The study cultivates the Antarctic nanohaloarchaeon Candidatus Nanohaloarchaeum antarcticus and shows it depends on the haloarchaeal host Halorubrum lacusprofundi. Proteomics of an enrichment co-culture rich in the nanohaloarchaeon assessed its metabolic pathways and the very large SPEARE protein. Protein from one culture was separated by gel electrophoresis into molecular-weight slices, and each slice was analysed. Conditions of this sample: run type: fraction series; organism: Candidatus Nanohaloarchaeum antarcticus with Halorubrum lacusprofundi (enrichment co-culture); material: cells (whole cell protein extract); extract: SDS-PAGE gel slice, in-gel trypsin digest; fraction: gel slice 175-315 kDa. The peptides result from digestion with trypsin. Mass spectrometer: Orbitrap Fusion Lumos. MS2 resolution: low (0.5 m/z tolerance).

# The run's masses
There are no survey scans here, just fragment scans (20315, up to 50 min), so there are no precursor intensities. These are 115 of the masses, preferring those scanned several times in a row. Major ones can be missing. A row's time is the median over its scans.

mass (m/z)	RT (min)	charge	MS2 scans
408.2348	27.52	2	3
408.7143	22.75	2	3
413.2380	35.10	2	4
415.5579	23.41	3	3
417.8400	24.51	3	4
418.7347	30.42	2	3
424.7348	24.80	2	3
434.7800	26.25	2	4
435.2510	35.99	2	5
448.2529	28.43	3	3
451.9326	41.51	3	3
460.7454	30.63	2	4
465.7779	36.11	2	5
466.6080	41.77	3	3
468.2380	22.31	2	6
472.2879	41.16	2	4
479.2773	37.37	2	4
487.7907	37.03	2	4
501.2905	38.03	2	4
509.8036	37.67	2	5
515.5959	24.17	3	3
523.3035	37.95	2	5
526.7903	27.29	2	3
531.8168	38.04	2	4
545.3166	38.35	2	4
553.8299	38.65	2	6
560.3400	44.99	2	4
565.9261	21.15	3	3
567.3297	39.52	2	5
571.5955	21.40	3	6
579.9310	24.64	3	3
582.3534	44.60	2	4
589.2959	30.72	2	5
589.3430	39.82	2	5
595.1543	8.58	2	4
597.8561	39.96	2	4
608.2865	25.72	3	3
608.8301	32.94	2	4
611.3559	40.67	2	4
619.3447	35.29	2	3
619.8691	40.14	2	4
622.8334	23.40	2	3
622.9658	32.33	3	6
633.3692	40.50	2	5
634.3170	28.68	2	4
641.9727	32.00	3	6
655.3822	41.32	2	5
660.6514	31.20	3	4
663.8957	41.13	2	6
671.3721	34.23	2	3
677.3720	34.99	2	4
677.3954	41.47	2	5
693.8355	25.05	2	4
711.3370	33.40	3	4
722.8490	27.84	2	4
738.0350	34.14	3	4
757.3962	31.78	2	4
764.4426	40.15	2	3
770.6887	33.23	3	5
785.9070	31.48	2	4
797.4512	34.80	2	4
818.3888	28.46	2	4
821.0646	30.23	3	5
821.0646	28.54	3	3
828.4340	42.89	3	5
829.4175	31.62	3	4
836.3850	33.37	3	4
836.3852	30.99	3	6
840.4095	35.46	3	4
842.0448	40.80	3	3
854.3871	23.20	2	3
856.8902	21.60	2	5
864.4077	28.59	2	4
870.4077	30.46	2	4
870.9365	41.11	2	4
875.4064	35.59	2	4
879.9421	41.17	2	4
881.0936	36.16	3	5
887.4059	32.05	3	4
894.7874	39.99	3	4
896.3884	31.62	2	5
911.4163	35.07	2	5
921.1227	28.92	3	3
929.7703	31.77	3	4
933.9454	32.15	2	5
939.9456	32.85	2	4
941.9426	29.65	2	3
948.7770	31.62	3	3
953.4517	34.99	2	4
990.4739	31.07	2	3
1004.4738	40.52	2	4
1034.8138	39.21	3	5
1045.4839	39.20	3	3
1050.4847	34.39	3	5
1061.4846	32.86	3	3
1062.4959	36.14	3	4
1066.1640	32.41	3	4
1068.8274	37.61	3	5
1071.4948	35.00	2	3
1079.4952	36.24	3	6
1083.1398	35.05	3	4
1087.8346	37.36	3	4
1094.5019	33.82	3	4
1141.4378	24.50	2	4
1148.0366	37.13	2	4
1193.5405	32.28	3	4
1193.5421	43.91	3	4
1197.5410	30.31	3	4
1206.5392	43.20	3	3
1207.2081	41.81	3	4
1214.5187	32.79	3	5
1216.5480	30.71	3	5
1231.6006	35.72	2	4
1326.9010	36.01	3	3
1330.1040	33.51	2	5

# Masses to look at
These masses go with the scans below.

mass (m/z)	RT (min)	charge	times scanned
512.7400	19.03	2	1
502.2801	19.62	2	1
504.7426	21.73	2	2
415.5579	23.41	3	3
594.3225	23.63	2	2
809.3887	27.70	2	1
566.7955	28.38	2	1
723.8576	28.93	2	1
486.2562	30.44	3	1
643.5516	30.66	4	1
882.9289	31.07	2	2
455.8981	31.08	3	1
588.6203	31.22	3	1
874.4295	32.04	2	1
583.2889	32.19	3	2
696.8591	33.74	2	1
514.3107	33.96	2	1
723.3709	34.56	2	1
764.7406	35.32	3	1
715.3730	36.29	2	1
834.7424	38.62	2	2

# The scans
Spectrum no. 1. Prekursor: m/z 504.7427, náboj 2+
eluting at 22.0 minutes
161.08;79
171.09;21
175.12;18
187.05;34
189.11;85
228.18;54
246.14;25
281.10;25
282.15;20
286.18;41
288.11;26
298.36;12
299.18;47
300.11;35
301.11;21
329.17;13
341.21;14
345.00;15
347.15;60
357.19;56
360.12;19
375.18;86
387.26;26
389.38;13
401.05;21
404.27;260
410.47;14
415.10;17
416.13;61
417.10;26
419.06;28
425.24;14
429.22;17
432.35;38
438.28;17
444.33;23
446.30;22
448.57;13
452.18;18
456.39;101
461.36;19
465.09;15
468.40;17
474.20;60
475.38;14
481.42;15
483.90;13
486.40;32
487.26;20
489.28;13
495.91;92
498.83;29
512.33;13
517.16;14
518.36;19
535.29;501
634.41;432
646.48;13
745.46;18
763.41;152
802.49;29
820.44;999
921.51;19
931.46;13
Fragment annotation: a2 (161.08), b2-H2O (171.09), b2 (189.11), b4-H2O (357.19), b4 (375.18), y4-NH3 (387.26), y4 (404.27), a5 (446.30), b5 (474.20), b5 iso1 (475.38), parent-H2O²⁺ (495.91), y5 (535.29), y6 (634.41), y7 (763.41), y8-H2O (802.49), y8 (820.44)
Suggested sequence: STGEVMGTAR
Conf.: 0.99

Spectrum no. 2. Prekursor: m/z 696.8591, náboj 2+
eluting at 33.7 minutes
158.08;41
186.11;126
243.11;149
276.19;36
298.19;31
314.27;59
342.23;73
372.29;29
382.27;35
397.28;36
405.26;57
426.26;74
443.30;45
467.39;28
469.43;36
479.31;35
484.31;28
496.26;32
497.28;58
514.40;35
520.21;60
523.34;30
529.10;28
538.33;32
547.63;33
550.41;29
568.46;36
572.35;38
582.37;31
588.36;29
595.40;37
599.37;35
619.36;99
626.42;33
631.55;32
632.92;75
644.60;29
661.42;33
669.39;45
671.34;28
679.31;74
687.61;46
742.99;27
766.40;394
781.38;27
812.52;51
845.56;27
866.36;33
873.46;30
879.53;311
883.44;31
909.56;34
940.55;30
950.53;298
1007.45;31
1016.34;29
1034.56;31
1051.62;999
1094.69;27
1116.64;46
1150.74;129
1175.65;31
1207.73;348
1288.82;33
Fragment annotation: b2 (186.11), b3 (243.11), y2 (276.19), a4 (314.27), b4 (342.23), y3 (405.26), b5-NH3 (426.26), b5 (443.30), b6-H2O (496.26), b6-NH3 (497.28), b6 (514.40), y4 (520.21), a7 (599.37), y5 (619.36), y6 (766.40), a9 (845.56), b9 (873.46), y7 (879.53), y8 (950.53), y9-NH3 (1034.56), y9 (1051.62), y10 (1150.74), y11 (1207.73)
Suggested sequence: NAGVTAIFVDETR
Conf.: 0.99

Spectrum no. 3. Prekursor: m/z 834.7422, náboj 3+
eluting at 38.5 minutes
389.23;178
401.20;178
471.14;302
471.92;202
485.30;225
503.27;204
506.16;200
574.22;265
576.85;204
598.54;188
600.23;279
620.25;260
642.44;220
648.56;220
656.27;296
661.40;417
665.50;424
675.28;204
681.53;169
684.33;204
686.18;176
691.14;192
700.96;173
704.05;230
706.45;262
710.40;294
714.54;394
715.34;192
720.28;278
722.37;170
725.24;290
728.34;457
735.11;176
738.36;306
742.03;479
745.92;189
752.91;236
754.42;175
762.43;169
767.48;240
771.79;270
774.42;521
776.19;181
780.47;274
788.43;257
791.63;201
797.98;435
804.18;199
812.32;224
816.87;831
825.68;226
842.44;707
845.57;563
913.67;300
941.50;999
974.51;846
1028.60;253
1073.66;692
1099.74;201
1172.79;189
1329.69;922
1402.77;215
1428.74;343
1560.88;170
Fragment annotation: b8²⁺ (471.14), b4 (485.30), y4 (503.27), b5 (600.23), y6 (661.40), b12²⁺ (665.50), b6-H2O (710.40), b6 (728.34), y7 (774.42), b7 (842.44), y8 (845.57), b8 (941.50), y9 (974.51), b9 (1028.60), y10 (1073.66), y21-H2O²⁺ or b10 (1099.74), y11 (1172.79), b12 (1329.69), y13 (1402.77), b13 (1428.74), y15 (1560.88)
Suggested sequence: REQADQNVSADDVVEALSAELNK selected as M+1
Conf.: 0.99

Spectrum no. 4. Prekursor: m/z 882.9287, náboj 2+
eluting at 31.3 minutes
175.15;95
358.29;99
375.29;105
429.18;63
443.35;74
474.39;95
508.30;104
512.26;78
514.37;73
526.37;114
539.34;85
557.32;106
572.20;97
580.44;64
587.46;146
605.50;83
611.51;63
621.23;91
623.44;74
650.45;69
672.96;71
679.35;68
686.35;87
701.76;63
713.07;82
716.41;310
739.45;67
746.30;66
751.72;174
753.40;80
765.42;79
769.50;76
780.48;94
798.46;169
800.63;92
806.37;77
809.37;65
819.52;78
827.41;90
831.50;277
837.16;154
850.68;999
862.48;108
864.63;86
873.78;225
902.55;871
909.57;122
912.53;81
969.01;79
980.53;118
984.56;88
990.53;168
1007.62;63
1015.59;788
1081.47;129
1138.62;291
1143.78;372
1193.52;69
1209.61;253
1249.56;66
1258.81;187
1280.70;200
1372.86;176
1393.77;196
Fragment annotation: y1 (175.15), y3-NH3 (358.29), y3 (375.29), y4 (474.39), y9²⁺ (508.30), y5 (587.46), b5 (621.23), y6 (716.41), y13²⁺ (751.72), y7 (831.50), b7 (862.48), parent-H2O²⁺ (873.78), y8 (902.55), y9 (1015.59), y10 (1143.78), y11 (1258.81), y12 (1372.86)
Suggested sequence: M[Oxidation]DENDKLADELVTVR selected as M+1
Conf.: 0.99

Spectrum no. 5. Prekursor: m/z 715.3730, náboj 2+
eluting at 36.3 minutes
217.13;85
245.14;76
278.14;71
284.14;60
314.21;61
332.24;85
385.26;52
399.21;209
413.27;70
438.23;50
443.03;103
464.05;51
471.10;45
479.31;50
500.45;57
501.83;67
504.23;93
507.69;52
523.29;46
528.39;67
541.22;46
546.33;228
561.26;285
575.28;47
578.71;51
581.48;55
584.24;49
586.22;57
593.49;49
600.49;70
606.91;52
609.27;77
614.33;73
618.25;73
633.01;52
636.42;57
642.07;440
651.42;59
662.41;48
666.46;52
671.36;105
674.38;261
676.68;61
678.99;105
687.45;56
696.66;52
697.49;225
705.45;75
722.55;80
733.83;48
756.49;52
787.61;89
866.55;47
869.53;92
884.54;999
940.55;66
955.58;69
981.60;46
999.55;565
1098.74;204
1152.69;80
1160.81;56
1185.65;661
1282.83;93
Fragment annotation: a2 (217.13), b2 (245.14), y2 (278.14), b3-H2O (314.21), b3 (332.24), b4-H2O (413.27), y8²⁺ (443.03), y9²⁺ (500.45), y4 (504.23), b5-H2O (528.39), b5 (546.33), y5 (561.26), y11²⁺ (593.49), y12²⁺ (642.07), y6 (674.38), b7 (756.49), y7 (787.61), y8-H2O (866.55), b8 (869.53), y8 (884.54), y9-H2O (981.60), y9 (999.55), y10 (1098.74), b11 (1152.69), y11 (1185.65), y12 (1282.83)
Suggested sequence: FPSVDPILGPEMK
Conf.: 0.99

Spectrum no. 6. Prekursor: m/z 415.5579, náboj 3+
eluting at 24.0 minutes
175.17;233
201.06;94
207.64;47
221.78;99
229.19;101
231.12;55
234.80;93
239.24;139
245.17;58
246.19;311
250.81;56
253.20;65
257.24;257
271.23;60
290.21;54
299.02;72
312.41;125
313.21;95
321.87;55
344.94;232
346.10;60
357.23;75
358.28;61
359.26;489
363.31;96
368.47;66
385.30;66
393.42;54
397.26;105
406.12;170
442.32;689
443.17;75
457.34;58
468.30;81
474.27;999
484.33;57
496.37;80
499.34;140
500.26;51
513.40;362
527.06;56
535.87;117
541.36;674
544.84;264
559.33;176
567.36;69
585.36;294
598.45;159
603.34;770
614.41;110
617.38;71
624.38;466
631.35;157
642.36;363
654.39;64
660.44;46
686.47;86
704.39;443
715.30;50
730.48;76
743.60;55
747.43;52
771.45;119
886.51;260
Fragment annotation: y1 (175.17), b3²⁺ (221.78), y2-NH3 (229.19), y2 (246.19), b4²⁺ (271.23), b5²⁺ (321.87), y3 (359.26), b3 (442.32), b3 iso1 (443.17), y4-NH3 (457.34), y4 (474.27), b9²⁺ or y9-H2O²⁺ (535.87), b4 (541.36), y9²⁺ (544.84), y5-H2O (585.36), y5 (603.34), b5-H2O (624.38), b5 (642.36), y6 (704.39), b6 (771.45), b7 (886.51)
Suggested sequence: [Carbamidomethyl]-VREVTEDIAR
Conf.: 0.85
Alternatives: none of these, probability 0.15

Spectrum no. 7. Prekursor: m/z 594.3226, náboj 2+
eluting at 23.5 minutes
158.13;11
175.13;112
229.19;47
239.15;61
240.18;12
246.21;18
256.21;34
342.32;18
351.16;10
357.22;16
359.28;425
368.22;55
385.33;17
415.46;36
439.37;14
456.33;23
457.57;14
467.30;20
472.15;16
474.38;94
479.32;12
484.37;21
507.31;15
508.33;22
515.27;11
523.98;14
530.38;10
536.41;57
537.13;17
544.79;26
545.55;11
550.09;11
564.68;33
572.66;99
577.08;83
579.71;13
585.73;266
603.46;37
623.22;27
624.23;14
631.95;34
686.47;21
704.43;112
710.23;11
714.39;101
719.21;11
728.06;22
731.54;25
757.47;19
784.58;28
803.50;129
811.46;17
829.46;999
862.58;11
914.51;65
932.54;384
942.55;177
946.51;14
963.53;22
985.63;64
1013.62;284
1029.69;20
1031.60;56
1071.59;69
Compared with scan 6, this peptide measures about 57.02 Da lighter. Shared peaks include scan 6's y1, y2, y3, y4, y5, y6 and y9²⁺. Moved by the same mass: that scan's b4 to 484.37, b6 to 714.39, b7 to 829.46.
Fragment annotation: y1 (175.13), y2-NH3 (229.19), b2-NH3 (239.15), y2 (246.21), b2 (256.21), y3 (359.28), b3-NH3 (368.22), b4-NH3 (467.30), y4 (474.38), b4 (484.37), y9²⁺ (544.79), y5 (603.46), y6 (704.43), b6 (714.39), y7 (803.50), b7 (829.46), y8-H2O (914.51), y8 (932.54), b8 (942.55), a9 (985.63), b9 (1013.62), y9-NH3 (1071.59)
Suggested sequence: VREVTEDIAR
Conf.: 0.99

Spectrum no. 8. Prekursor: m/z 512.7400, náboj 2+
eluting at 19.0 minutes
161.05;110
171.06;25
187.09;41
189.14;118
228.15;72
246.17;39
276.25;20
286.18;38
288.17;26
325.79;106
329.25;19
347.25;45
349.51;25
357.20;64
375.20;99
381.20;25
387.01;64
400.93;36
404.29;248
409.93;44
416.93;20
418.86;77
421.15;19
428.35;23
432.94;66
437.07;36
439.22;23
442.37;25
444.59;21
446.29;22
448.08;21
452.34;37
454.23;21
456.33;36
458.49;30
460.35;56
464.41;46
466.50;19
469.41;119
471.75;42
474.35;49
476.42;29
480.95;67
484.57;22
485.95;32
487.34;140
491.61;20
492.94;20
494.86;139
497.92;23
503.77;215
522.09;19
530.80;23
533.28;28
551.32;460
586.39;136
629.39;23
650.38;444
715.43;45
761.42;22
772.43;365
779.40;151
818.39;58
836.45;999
Relative to scan 1, this peptide measures about 15.99 Da heavier. The peaks in common include scan 1's b2, b4, b5 and y4. Moved by the same mass: scan 1's y5 to 551.32, y6 to 650.38, y8 to 836.45.
Fragment annotation: a2 (161.05), b2-H2O (171.06), b2 (189.14), y6²⁺ (325.79), y3-H2O (329.25), b4-H2O (357.20), b4 (375.20), y4 (404.29), a5 (446.29), b5-H2O (456.33), y9²⁺ (469.41), b5 (474.35), parent-H2O²⁺ (503.77), y5-H2O (533.28), y5 (551.32), y6 (650.38), y7 or b8 (779.40), y8-H2O (818.39), y8 (836.45)
Suggested sequence: STGEVM[Oxidation]GTAR
Conf.: 0.99

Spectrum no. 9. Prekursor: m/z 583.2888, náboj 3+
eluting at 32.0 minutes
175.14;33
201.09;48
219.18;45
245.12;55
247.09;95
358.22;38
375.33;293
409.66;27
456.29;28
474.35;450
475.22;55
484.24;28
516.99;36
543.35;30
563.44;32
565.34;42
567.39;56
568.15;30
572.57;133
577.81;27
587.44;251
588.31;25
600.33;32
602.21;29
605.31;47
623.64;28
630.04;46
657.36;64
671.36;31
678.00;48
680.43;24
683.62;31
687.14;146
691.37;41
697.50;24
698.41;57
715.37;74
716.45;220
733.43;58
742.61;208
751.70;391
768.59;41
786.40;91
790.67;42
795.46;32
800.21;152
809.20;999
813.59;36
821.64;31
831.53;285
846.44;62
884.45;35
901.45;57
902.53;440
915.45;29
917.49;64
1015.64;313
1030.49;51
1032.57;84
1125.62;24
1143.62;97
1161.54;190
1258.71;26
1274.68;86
Fragment annotation: y1 (175.14), a2 (219.18), b2 (247.09), y3 (375.33), y4-H2O (456.29), y4 (474.35), y4 iso1 (475.22), b9²⁺ (516.99), y10-H2O²⁺ (563.44), y10²⁺ (572.57), y5 (587.44), b5 (605.31), y11²⁺ (630.04), y12²⁺ (687.14), y6-H2O (698.41), b6-H2O (715.37), y6 (716.45), b6 (733.43), y13-H2O²⁺ (742.61), y13²⁺ (751.70), y14-H2O²⁺ (800.21), y14²⁺ (809.20), y7 (831.53), b7 (846.44), y8 (902.53), b8 (917.49), y9 (1015.64), b9 (1032.57), y10 or b10-H2O (1143.62), b10 (1161.54), y11 (1258.71), b11 (1274.68)
Suggested sequence: MDENDKLADELVTVR
Conf.: 0.99

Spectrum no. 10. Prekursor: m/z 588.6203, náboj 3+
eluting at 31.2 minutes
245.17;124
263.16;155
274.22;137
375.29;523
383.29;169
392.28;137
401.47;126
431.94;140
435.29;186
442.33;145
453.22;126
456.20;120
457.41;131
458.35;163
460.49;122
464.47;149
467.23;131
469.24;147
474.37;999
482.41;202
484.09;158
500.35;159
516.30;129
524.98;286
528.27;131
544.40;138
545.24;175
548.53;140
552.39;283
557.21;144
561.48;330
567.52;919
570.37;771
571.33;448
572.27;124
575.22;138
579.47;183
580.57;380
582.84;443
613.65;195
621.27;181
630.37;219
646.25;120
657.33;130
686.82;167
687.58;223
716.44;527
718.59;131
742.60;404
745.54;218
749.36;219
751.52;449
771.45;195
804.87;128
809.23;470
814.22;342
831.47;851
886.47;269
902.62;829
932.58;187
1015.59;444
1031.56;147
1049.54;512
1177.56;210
Relative to scan 9, this peptide measures about 15.99 Da heavier. The peaks in common include that scan's y3, y4, y6, y7, y8, y9, y13²⁺ and y14²⁺. Moved by the same mass, divided by the ion's charge: that scan's b2 to 263.16, b5 to 621.27, b6 to 749.36, b9²⁺ to 524.98, b10 to 1177.56.
Fragment annotation: b2 (263.16), y2 (274.22), y3 (375.29), b3 (392.28), b7²⁺ (431.94), b8-H2O²⁺ or y12³⁺ (458.35), b8²⁺ (467.23), y4 (474.37), b9²⁺ (524.98), y5-NH3 (570.37), parent-H2O³⁺ (582.84), b5 (621.27), y6 (716.44), b6 (749.36), y13²⁺ (751.52), y14²⁺ (809.23), y7 (831.47), y8 (902.62), y9 (1015.59), b10 (1177.56)
Suggested sequence: M[Oxidation]DENDKLADELVTVR
Conf.: 0.99

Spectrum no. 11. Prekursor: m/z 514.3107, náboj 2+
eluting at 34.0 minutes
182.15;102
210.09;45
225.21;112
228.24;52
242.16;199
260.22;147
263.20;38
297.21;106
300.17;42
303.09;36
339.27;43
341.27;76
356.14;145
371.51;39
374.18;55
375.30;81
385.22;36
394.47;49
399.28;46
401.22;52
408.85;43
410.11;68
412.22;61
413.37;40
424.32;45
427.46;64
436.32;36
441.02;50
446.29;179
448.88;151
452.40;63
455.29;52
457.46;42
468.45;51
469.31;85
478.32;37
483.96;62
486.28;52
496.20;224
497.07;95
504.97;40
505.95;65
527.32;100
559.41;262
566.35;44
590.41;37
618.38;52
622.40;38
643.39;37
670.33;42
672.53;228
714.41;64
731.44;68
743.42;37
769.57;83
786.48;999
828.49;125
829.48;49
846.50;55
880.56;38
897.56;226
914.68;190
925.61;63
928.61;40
Fragment annotation: b2-NH3 (225.21), b2 (242.16), y2 (260.22), b3-NH3 (339.27), b3 (356.14), y3 (375.30), y4 (446.29), y8-H2O²⁺ (448.88), b4 (469.31), y5 (559.41), y6 (672.53), y7-NH3 (769.57), y7 (786.48), y8-NH3 (897.56), y8 (914.68)
Suggested sequence: LQNLIADLK
Conf.: 0.99

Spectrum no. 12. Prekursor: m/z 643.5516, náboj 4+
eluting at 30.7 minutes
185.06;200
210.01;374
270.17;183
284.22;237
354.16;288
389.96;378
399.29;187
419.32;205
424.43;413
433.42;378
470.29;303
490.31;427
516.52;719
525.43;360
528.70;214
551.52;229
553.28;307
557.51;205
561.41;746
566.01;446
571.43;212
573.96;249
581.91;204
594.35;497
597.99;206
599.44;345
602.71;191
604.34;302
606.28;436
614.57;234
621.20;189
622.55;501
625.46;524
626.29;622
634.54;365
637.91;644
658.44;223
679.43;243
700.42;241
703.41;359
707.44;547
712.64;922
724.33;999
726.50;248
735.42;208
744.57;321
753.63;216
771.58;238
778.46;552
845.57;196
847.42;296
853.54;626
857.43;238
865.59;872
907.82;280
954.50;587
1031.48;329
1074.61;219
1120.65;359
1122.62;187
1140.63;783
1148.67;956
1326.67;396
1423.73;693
Fragment annotation: b8²⁺ (389.96), y3 (419.32), b9²⁺ (433.42), y4 (490.31), b11²⁺ (525.43), y5 (561.41), b12-H2O²⁺ (566.01), b17³⁺ (573.96), b6 (594.35), b13-H2O²⁺ (614.57), a7 (679.43), b7 (707.44), y12²⁺ (712.64), y6 (724.33), b8 (778.46), b9-H2O (847.42), y7 (853.54), b9 (865.59), y8 (954.50), y10-H2O (1122.62), y10 (1140.63), b12 (1148.67), y11 (1326.67), y12 (1423.73)
Suggested sequence: RHDGAGIASPSVPWGETEYAAEDR
Conf.: 0.99

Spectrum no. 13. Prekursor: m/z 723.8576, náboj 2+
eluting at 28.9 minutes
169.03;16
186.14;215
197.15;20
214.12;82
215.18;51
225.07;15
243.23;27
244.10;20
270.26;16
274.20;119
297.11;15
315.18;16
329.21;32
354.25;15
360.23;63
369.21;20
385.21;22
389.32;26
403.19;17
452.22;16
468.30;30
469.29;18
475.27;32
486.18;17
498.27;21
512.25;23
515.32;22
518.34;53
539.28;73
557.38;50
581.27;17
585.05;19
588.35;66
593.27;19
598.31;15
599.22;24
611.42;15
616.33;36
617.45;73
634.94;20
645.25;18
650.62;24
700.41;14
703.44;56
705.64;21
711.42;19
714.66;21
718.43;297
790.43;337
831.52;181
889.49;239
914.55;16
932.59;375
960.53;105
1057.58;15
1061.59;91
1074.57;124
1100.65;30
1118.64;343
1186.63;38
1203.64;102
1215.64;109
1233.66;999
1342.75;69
Fragment annotation: a2 (186.14), b2-NH3 (197.15), b2 (214.12), y2 (274.20), b3 (329.21), b4-NH3 (369.21), y3 (389.32), b5-NH3 (498.27), b5 (515.32), y4 (518.34), a6 (588.35), b6-H2O (598.31), b6-NH3 (599.22), b6 (616.33), y6-H2O (700.41), b7-H2O (711.42), y6 (718.43), y7 (831.52), y8-H2O (914.55), y8 (932.59), y9 (1061.59), y10-H2O (1100.65), y10 (1118.64), y11-H2O (1215.64), y11 (1233.66)
Suggested sequence: NVDGETITVEDVR
Conf.: 0.99

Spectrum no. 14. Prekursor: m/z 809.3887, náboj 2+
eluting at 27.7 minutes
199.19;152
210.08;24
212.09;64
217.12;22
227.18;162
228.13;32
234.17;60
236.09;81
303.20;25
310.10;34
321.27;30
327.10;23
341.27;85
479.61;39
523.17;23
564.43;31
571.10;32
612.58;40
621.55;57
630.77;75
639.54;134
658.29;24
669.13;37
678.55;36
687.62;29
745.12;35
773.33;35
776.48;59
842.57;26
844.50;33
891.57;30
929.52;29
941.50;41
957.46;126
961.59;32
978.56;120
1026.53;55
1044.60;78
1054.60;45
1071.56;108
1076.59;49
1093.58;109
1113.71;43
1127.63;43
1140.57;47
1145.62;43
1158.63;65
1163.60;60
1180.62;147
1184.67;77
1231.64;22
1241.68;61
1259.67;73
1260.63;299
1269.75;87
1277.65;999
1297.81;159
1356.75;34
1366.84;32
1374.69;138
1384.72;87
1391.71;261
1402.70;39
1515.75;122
Fragment annotation: a2 (199.19), y2-NH3 (217.12), b2 (227.18), y2 (234.17), y3-H2O (303.20), y3 (321.27), b3 (341.27), a6 (612.58), y12²⁺ (639.54), y7 (776.48), b8 (842.57), y8 (891.57), y9-NH3 (961.59), y9 (978.56), y10-NH3 (1076.59), y10 (1093.58), b10 (1113.71), y11-NH3 (1163.60), y11 (1180.62), b11 (1184.67), y12-H2O (1259.67), y12-NH3 (1260.63), a12 (1269.75), y12 (1277.65), b12 (1297.81), a13 (1356.75), b13-H2O (1366.84), y13-NH3 (1374.69), b13 (1384.72), y13 (1391.71)
Suggested sequence: LLNPSDSDRDALSTN
Conf.: 0.99

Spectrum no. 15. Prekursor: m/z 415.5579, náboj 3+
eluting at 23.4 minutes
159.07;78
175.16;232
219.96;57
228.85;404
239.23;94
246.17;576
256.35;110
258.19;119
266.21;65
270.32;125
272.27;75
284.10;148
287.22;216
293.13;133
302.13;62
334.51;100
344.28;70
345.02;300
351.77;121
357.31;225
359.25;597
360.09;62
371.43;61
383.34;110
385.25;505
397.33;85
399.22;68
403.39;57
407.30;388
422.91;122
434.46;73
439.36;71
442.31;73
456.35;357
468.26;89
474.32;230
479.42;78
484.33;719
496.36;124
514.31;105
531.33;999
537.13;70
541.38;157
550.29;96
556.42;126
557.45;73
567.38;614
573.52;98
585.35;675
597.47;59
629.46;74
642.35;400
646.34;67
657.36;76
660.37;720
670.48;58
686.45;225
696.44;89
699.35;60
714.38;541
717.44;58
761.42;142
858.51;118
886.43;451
Same precursor as scan 6. A modification may sit on another residue here, which would move the fragments between the two sites. Shared peaks include scan 6's b7, y1, y2 and y3.
Fragment annotation: y1 (175.16), b2-NH3 (239.23), y2 (246.17), b2 (256.35), y4²⁺ (266.21), b5²⁺ (293.13), a3 (357.31), y3 (359.25), y3 iso1 (360.09), b3 (385.25), a4 (456.35), b4 (484.33), y4-NH3 (514.31), y4 (531.33), b5-H2O (567.38), y9²⁺ (573.52), b5 (585.35), y5 (660.37), b6 (714.38), y6 (761.42), b7 (886.43)
Suggested sequence: VREVTED[Carbamidomethyl]IAR
Conf.: 0.90

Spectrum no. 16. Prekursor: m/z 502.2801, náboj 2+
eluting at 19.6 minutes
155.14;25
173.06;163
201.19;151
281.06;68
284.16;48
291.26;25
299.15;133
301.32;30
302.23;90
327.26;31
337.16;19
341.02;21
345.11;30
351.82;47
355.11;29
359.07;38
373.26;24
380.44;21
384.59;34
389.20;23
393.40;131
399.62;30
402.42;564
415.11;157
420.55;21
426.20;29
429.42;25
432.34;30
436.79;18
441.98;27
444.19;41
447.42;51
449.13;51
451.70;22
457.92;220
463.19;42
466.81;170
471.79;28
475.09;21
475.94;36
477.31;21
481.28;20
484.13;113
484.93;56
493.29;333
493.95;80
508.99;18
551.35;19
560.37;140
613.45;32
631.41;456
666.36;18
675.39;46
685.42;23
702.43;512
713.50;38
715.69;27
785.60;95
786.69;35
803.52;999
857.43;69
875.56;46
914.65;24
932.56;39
Fragment annotation: a2 (173.06), b2 (201.19), b3-H2O (284.16), y3 (291.26), b3 (302.23), y7²⁺ (351.82), b4-H2O (355.11), b4 (373.26), y8-H2O²⁺ (393.40), y8²⁺ (402.42), b5-H2O (426.20), b5 (444.19), y4 (447.42), y9-H2O²⁺ (457.92), y9²⁺ (466.81), parent-H2O²⁺ (493.29), y5 (560.37), y6-H2O (613.45), y6 (631.41), y7 (702.43), b7 (713.50), y8 (803.52), b9 (857.43), y9 (932.56)
Suggested sequence: AETAALRGSK
Conf.: 0.99

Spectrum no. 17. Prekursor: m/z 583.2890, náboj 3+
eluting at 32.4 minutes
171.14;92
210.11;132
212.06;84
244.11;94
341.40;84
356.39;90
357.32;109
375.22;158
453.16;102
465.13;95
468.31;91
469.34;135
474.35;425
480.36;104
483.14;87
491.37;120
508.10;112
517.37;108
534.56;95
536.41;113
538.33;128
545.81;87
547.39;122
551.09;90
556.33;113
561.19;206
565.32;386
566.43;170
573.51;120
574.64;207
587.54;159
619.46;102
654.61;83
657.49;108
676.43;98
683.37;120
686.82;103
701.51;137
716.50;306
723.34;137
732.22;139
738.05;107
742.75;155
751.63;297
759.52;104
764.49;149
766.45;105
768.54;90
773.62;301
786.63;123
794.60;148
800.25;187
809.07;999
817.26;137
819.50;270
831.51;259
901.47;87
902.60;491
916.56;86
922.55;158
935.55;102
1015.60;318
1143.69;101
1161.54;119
The same precursor as scan 9 and at about the same time. Shared peaks include that scan's y4, y5, y6, y7, y8, y9, y13²⁺ and y14²⁺.
Fragment annotation: y3 (375.22), y4 (474.35), y5 (587.54), y6 (716.50), b13²⁺ (738.05), y13²⁺ (751.63), y14²⁺ (809.07), y7 (831.51), y8 (902.60), y9 (1015.60), y10 (1143.69), b10 (1161.54)
Suggested sequence: MDENDKLADELVTVR
Conf.: 0.99

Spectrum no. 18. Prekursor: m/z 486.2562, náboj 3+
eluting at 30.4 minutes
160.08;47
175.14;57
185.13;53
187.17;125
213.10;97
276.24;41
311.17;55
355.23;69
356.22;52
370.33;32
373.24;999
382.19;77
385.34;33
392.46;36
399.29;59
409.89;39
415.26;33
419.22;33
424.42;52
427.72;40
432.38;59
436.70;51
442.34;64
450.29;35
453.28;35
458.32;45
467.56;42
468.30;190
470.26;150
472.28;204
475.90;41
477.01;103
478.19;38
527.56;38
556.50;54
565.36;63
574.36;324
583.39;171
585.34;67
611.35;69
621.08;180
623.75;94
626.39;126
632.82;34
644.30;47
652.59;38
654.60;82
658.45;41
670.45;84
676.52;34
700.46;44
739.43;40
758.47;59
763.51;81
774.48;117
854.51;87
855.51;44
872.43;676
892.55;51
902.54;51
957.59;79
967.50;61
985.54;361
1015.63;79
Fragment annotation: y1 (175.14), y3²⁺ (187.17), y2 (276.24), y3-H2O (355.23), y3 (373.24), b3-NH3 (382.19), b3 (399.29), b8²⁺ (436.70), b4-NH3 (453.28), b4 (470.26), y4 (472.28), b5-H2O (565.36), b5 (583.39), y5 (585.34), b6 (670.45), y6 (700.46), b7-H2O (739.43), b8-H2O (854.51), b8-H2O iso1 (855.51), b8 (872.43), b9-H2O (967.50), b9 (985.54)
Suggested sequence: NFHALSSDLVPTR
Conf.: 0.99

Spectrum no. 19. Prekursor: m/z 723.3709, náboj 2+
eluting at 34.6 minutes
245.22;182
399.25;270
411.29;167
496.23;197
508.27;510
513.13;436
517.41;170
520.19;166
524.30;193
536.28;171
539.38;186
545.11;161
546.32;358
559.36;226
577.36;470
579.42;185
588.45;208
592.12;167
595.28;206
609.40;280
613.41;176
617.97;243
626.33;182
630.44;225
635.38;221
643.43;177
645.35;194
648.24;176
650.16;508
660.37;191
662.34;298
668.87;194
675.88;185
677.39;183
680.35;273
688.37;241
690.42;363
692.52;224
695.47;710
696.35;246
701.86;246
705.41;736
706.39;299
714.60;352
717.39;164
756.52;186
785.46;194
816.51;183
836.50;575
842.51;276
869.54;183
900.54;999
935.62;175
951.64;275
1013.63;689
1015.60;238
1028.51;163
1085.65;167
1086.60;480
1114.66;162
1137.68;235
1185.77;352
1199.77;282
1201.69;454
Relative to scan 5, this peptide measures about 16.00 Da heavier. The peaks in common include scan 5's b2, b5, b7 and b8. Moved by the same mass: scan 5's y4 to 520.19, y5 to 577.36, y6 to 690.42, y8 to 900.54, y9 to 1015.60.
Fragment annotation: b2 (245.22), y9²⁺ (508.27), y4 (520.19), b5 (546.32), y5-H2O (559.36), y5 (577.36), b6 (643.43), y12²⁺ (650.16), y6 (690.42), parent-H2O²⁺ (714.60), b7 (756.52), y7-H2O (785.46), b8 (869.54), y8 (900.54), y9 (1015.60), y10 (1114.66), y11 (1201.69)
Suggested sequence: FPSVDPILGPEM[Oxidation]K
Conf.: 0.99

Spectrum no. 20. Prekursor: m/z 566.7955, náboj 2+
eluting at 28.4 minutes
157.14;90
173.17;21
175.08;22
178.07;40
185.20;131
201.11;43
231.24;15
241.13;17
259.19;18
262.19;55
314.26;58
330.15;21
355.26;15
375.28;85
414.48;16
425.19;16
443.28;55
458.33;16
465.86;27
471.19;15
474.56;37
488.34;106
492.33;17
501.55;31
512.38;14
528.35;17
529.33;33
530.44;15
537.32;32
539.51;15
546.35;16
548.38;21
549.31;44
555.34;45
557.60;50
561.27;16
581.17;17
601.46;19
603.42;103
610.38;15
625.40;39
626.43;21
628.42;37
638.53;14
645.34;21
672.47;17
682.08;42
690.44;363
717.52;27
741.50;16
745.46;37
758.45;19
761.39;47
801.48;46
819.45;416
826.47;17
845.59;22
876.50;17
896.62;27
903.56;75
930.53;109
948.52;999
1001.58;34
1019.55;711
Fragment annotation: a2 or y1-H2O (157.14), y1 (175.08), b2 (185.20), y2 (262.19), b3 (314.26), y3 (375.28), b4 (443.28), y4 (488.34), y5 (603.42), b6 (645.34), y6 (690.44), b7 (758.45), y7-H2O (801.48), y7 (819.45), y8-H2O or a9 (930.53), y8 (948.52), y9-H2O (1001.58), y9 (1019.55)
Suggested sequence: IAEESDLLSR
Conf.: 0.99

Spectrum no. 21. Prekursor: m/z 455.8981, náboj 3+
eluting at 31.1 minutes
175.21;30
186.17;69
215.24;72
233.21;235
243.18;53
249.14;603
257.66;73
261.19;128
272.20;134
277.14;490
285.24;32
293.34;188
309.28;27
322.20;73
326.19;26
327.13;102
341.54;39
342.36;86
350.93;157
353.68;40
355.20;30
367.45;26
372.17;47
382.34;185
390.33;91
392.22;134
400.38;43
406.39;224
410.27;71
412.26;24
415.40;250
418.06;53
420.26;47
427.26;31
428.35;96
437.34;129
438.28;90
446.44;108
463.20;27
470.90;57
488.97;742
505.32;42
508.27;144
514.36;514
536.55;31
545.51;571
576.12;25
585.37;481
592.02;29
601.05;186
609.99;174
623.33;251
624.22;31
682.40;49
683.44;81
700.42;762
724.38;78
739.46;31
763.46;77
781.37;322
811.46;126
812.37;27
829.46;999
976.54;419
Fragment annotation: y1 (175.21), a2 (249.14), y5²⁺ (257.66), y2 (272.20), b2 (277.14), y6²⁺ (293.34), y7²⁺ (350.93), b3-H2O (372.17), y3-H2O or b6-H2O²⁺ (382.34), b3 (390.33), y3 (400.38), y8-H2O²⁺ (406.39), y8²⁺ (415.40), b8-H2O²⁺ (446.44), y9²⁺ (488.97), y5 (514.36), y10²⁺ (545.51), y6 (585.37), y11-H2O²⁺ (601.05), y11²⁺ (609.99), y7-H2O (682.40), y7 (700.42), b6-H2O (763.46), b6 (781.37), y8-H2O (811.46), y8-H2O iso1 (812.37), y8 (829.46), y9 (976.54)
Suggested sequence: FELFEDAGGKPR
Conf.: 0.99

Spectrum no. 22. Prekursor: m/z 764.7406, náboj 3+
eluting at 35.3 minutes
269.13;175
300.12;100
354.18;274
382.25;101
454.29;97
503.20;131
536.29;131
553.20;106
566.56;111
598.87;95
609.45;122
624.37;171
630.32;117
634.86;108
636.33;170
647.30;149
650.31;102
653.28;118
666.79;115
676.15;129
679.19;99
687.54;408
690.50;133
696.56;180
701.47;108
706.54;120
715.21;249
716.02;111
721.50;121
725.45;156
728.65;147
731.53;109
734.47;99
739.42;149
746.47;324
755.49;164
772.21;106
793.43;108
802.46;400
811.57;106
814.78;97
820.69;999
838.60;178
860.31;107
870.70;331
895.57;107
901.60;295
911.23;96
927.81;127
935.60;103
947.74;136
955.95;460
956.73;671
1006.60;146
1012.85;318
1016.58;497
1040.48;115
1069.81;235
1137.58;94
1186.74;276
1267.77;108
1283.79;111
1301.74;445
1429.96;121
Fragment annotation: b3 (269.13), b4 (382.25), b6-H2O (536.29), b7-NH3 (636.33), b7 (653.28), y7 (687.54), b14²⁺ (696.56), y15²⁺ (772.21), y8 (802.46), y16²⁺ (820.69), y9 (901.60), y18²⁺ (927.81), y19²⁺ (955.95), y20²⁺ (1012.85), y10 (1016.58), y21²⁺ (1069.81), y12 (1186.74), y13 (1301.74), y14 (1429.96)
Suggested sequence: GPNIGDVPLKDGIDVDGGEALLK
Conf.: 0.99

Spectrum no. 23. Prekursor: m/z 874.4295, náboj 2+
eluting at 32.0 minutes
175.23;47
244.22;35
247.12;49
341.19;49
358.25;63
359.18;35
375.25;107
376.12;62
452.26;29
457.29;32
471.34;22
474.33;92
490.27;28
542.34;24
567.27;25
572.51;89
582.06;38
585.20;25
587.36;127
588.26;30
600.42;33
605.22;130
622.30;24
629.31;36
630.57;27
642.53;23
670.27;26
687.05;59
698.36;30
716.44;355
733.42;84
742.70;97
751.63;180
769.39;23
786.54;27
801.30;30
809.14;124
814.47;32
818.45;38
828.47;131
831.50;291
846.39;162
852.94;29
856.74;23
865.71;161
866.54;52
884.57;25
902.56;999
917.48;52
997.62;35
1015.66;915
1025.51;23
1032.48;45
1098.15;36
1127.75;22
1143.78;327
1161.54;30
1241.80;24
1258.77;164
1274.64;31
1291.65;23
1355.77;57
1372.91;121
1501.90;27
The same neutral mass as scan 9, at another charge and at about the same time. The peaks in common include scan 9's y7, y8, y9, y10²⁺, y11, y12²⁺, y13²⁺ and y14²⁺.
Fragment annotation: y1 (175.23), b2 (247.12), y3 (375.25), b3 (376.12), y4-NH3 (457.29), y4 (474.33), b4 (490.27), y10²⁺ (572.51), y5 (587.36), b5 (605.22), y12²⁺ (687.05), y6 (716.44), b6 (733.42), y13-H2O²⁺ (742.70), y13²⁺ (751.63), y14²⁺ (809.14), y7-NH3 (814.47), a7 (818.45), b7-H2O (828.47), y7 (831.50), b7 (846.39), parent-H2O²⁺ (865.71), y8-H2O (884.57), y8 (902.56), b8 (917.48), y9-H2O (997.62), y9 (1015.66), b9 (1032.48), y10 (1143.78), b10 (1161.54), y11-NH3 (1241.80), y11 (1258.77), b11 (1274.64), y12 (1372.91), y13 (1501.90)
Suggested sequence: MDENDKLADELVTVR
Conf.: 0.99

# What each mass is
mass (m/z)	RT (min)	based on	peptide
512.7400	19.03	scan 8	STGEVM[Oxidation]GTAR
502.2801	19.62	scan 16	AETAALRGSK
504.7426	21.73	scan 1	STGEVMGTAR
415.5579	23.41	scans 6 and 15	VREVTED[Carbamidomethyl]IAR
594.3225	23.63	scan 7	VREVTEDIAR
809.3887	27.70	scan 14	LLNPSDSDRDALSTN
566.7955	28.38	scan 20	IAEESDLLSR
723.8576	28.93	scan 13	NVDGETITVEDVR
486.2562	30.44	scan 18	NFHALSSDLVPTR
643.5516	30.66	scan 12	RHDGAGIASPSVPWGETEYAAEDR
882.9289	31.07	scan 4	M[Oxidation]DENDKLADELVTVR selected as M+1
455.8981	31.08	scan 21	FELFEDAGGKPR
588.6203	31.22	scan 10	M[Oxidation]DENDKLADELVTVR
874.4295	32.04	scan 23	MDENDKLADELVTVR
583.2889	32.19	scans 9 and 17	MDENDKLADELVTVR
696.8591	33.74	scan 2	NAGVTAIFVDETR
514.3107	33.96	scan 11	LQNLIADLK
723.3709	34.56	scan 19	FPSVDPILGPEM[Oxidation]K
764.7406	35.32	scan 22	GPNIGDVPLKDGIDVDGGEALLK
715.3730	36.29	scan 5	FPSVDPILGPEMK
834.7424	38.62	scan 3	REQADQNVSADDVVEALSAELNK selected as M+1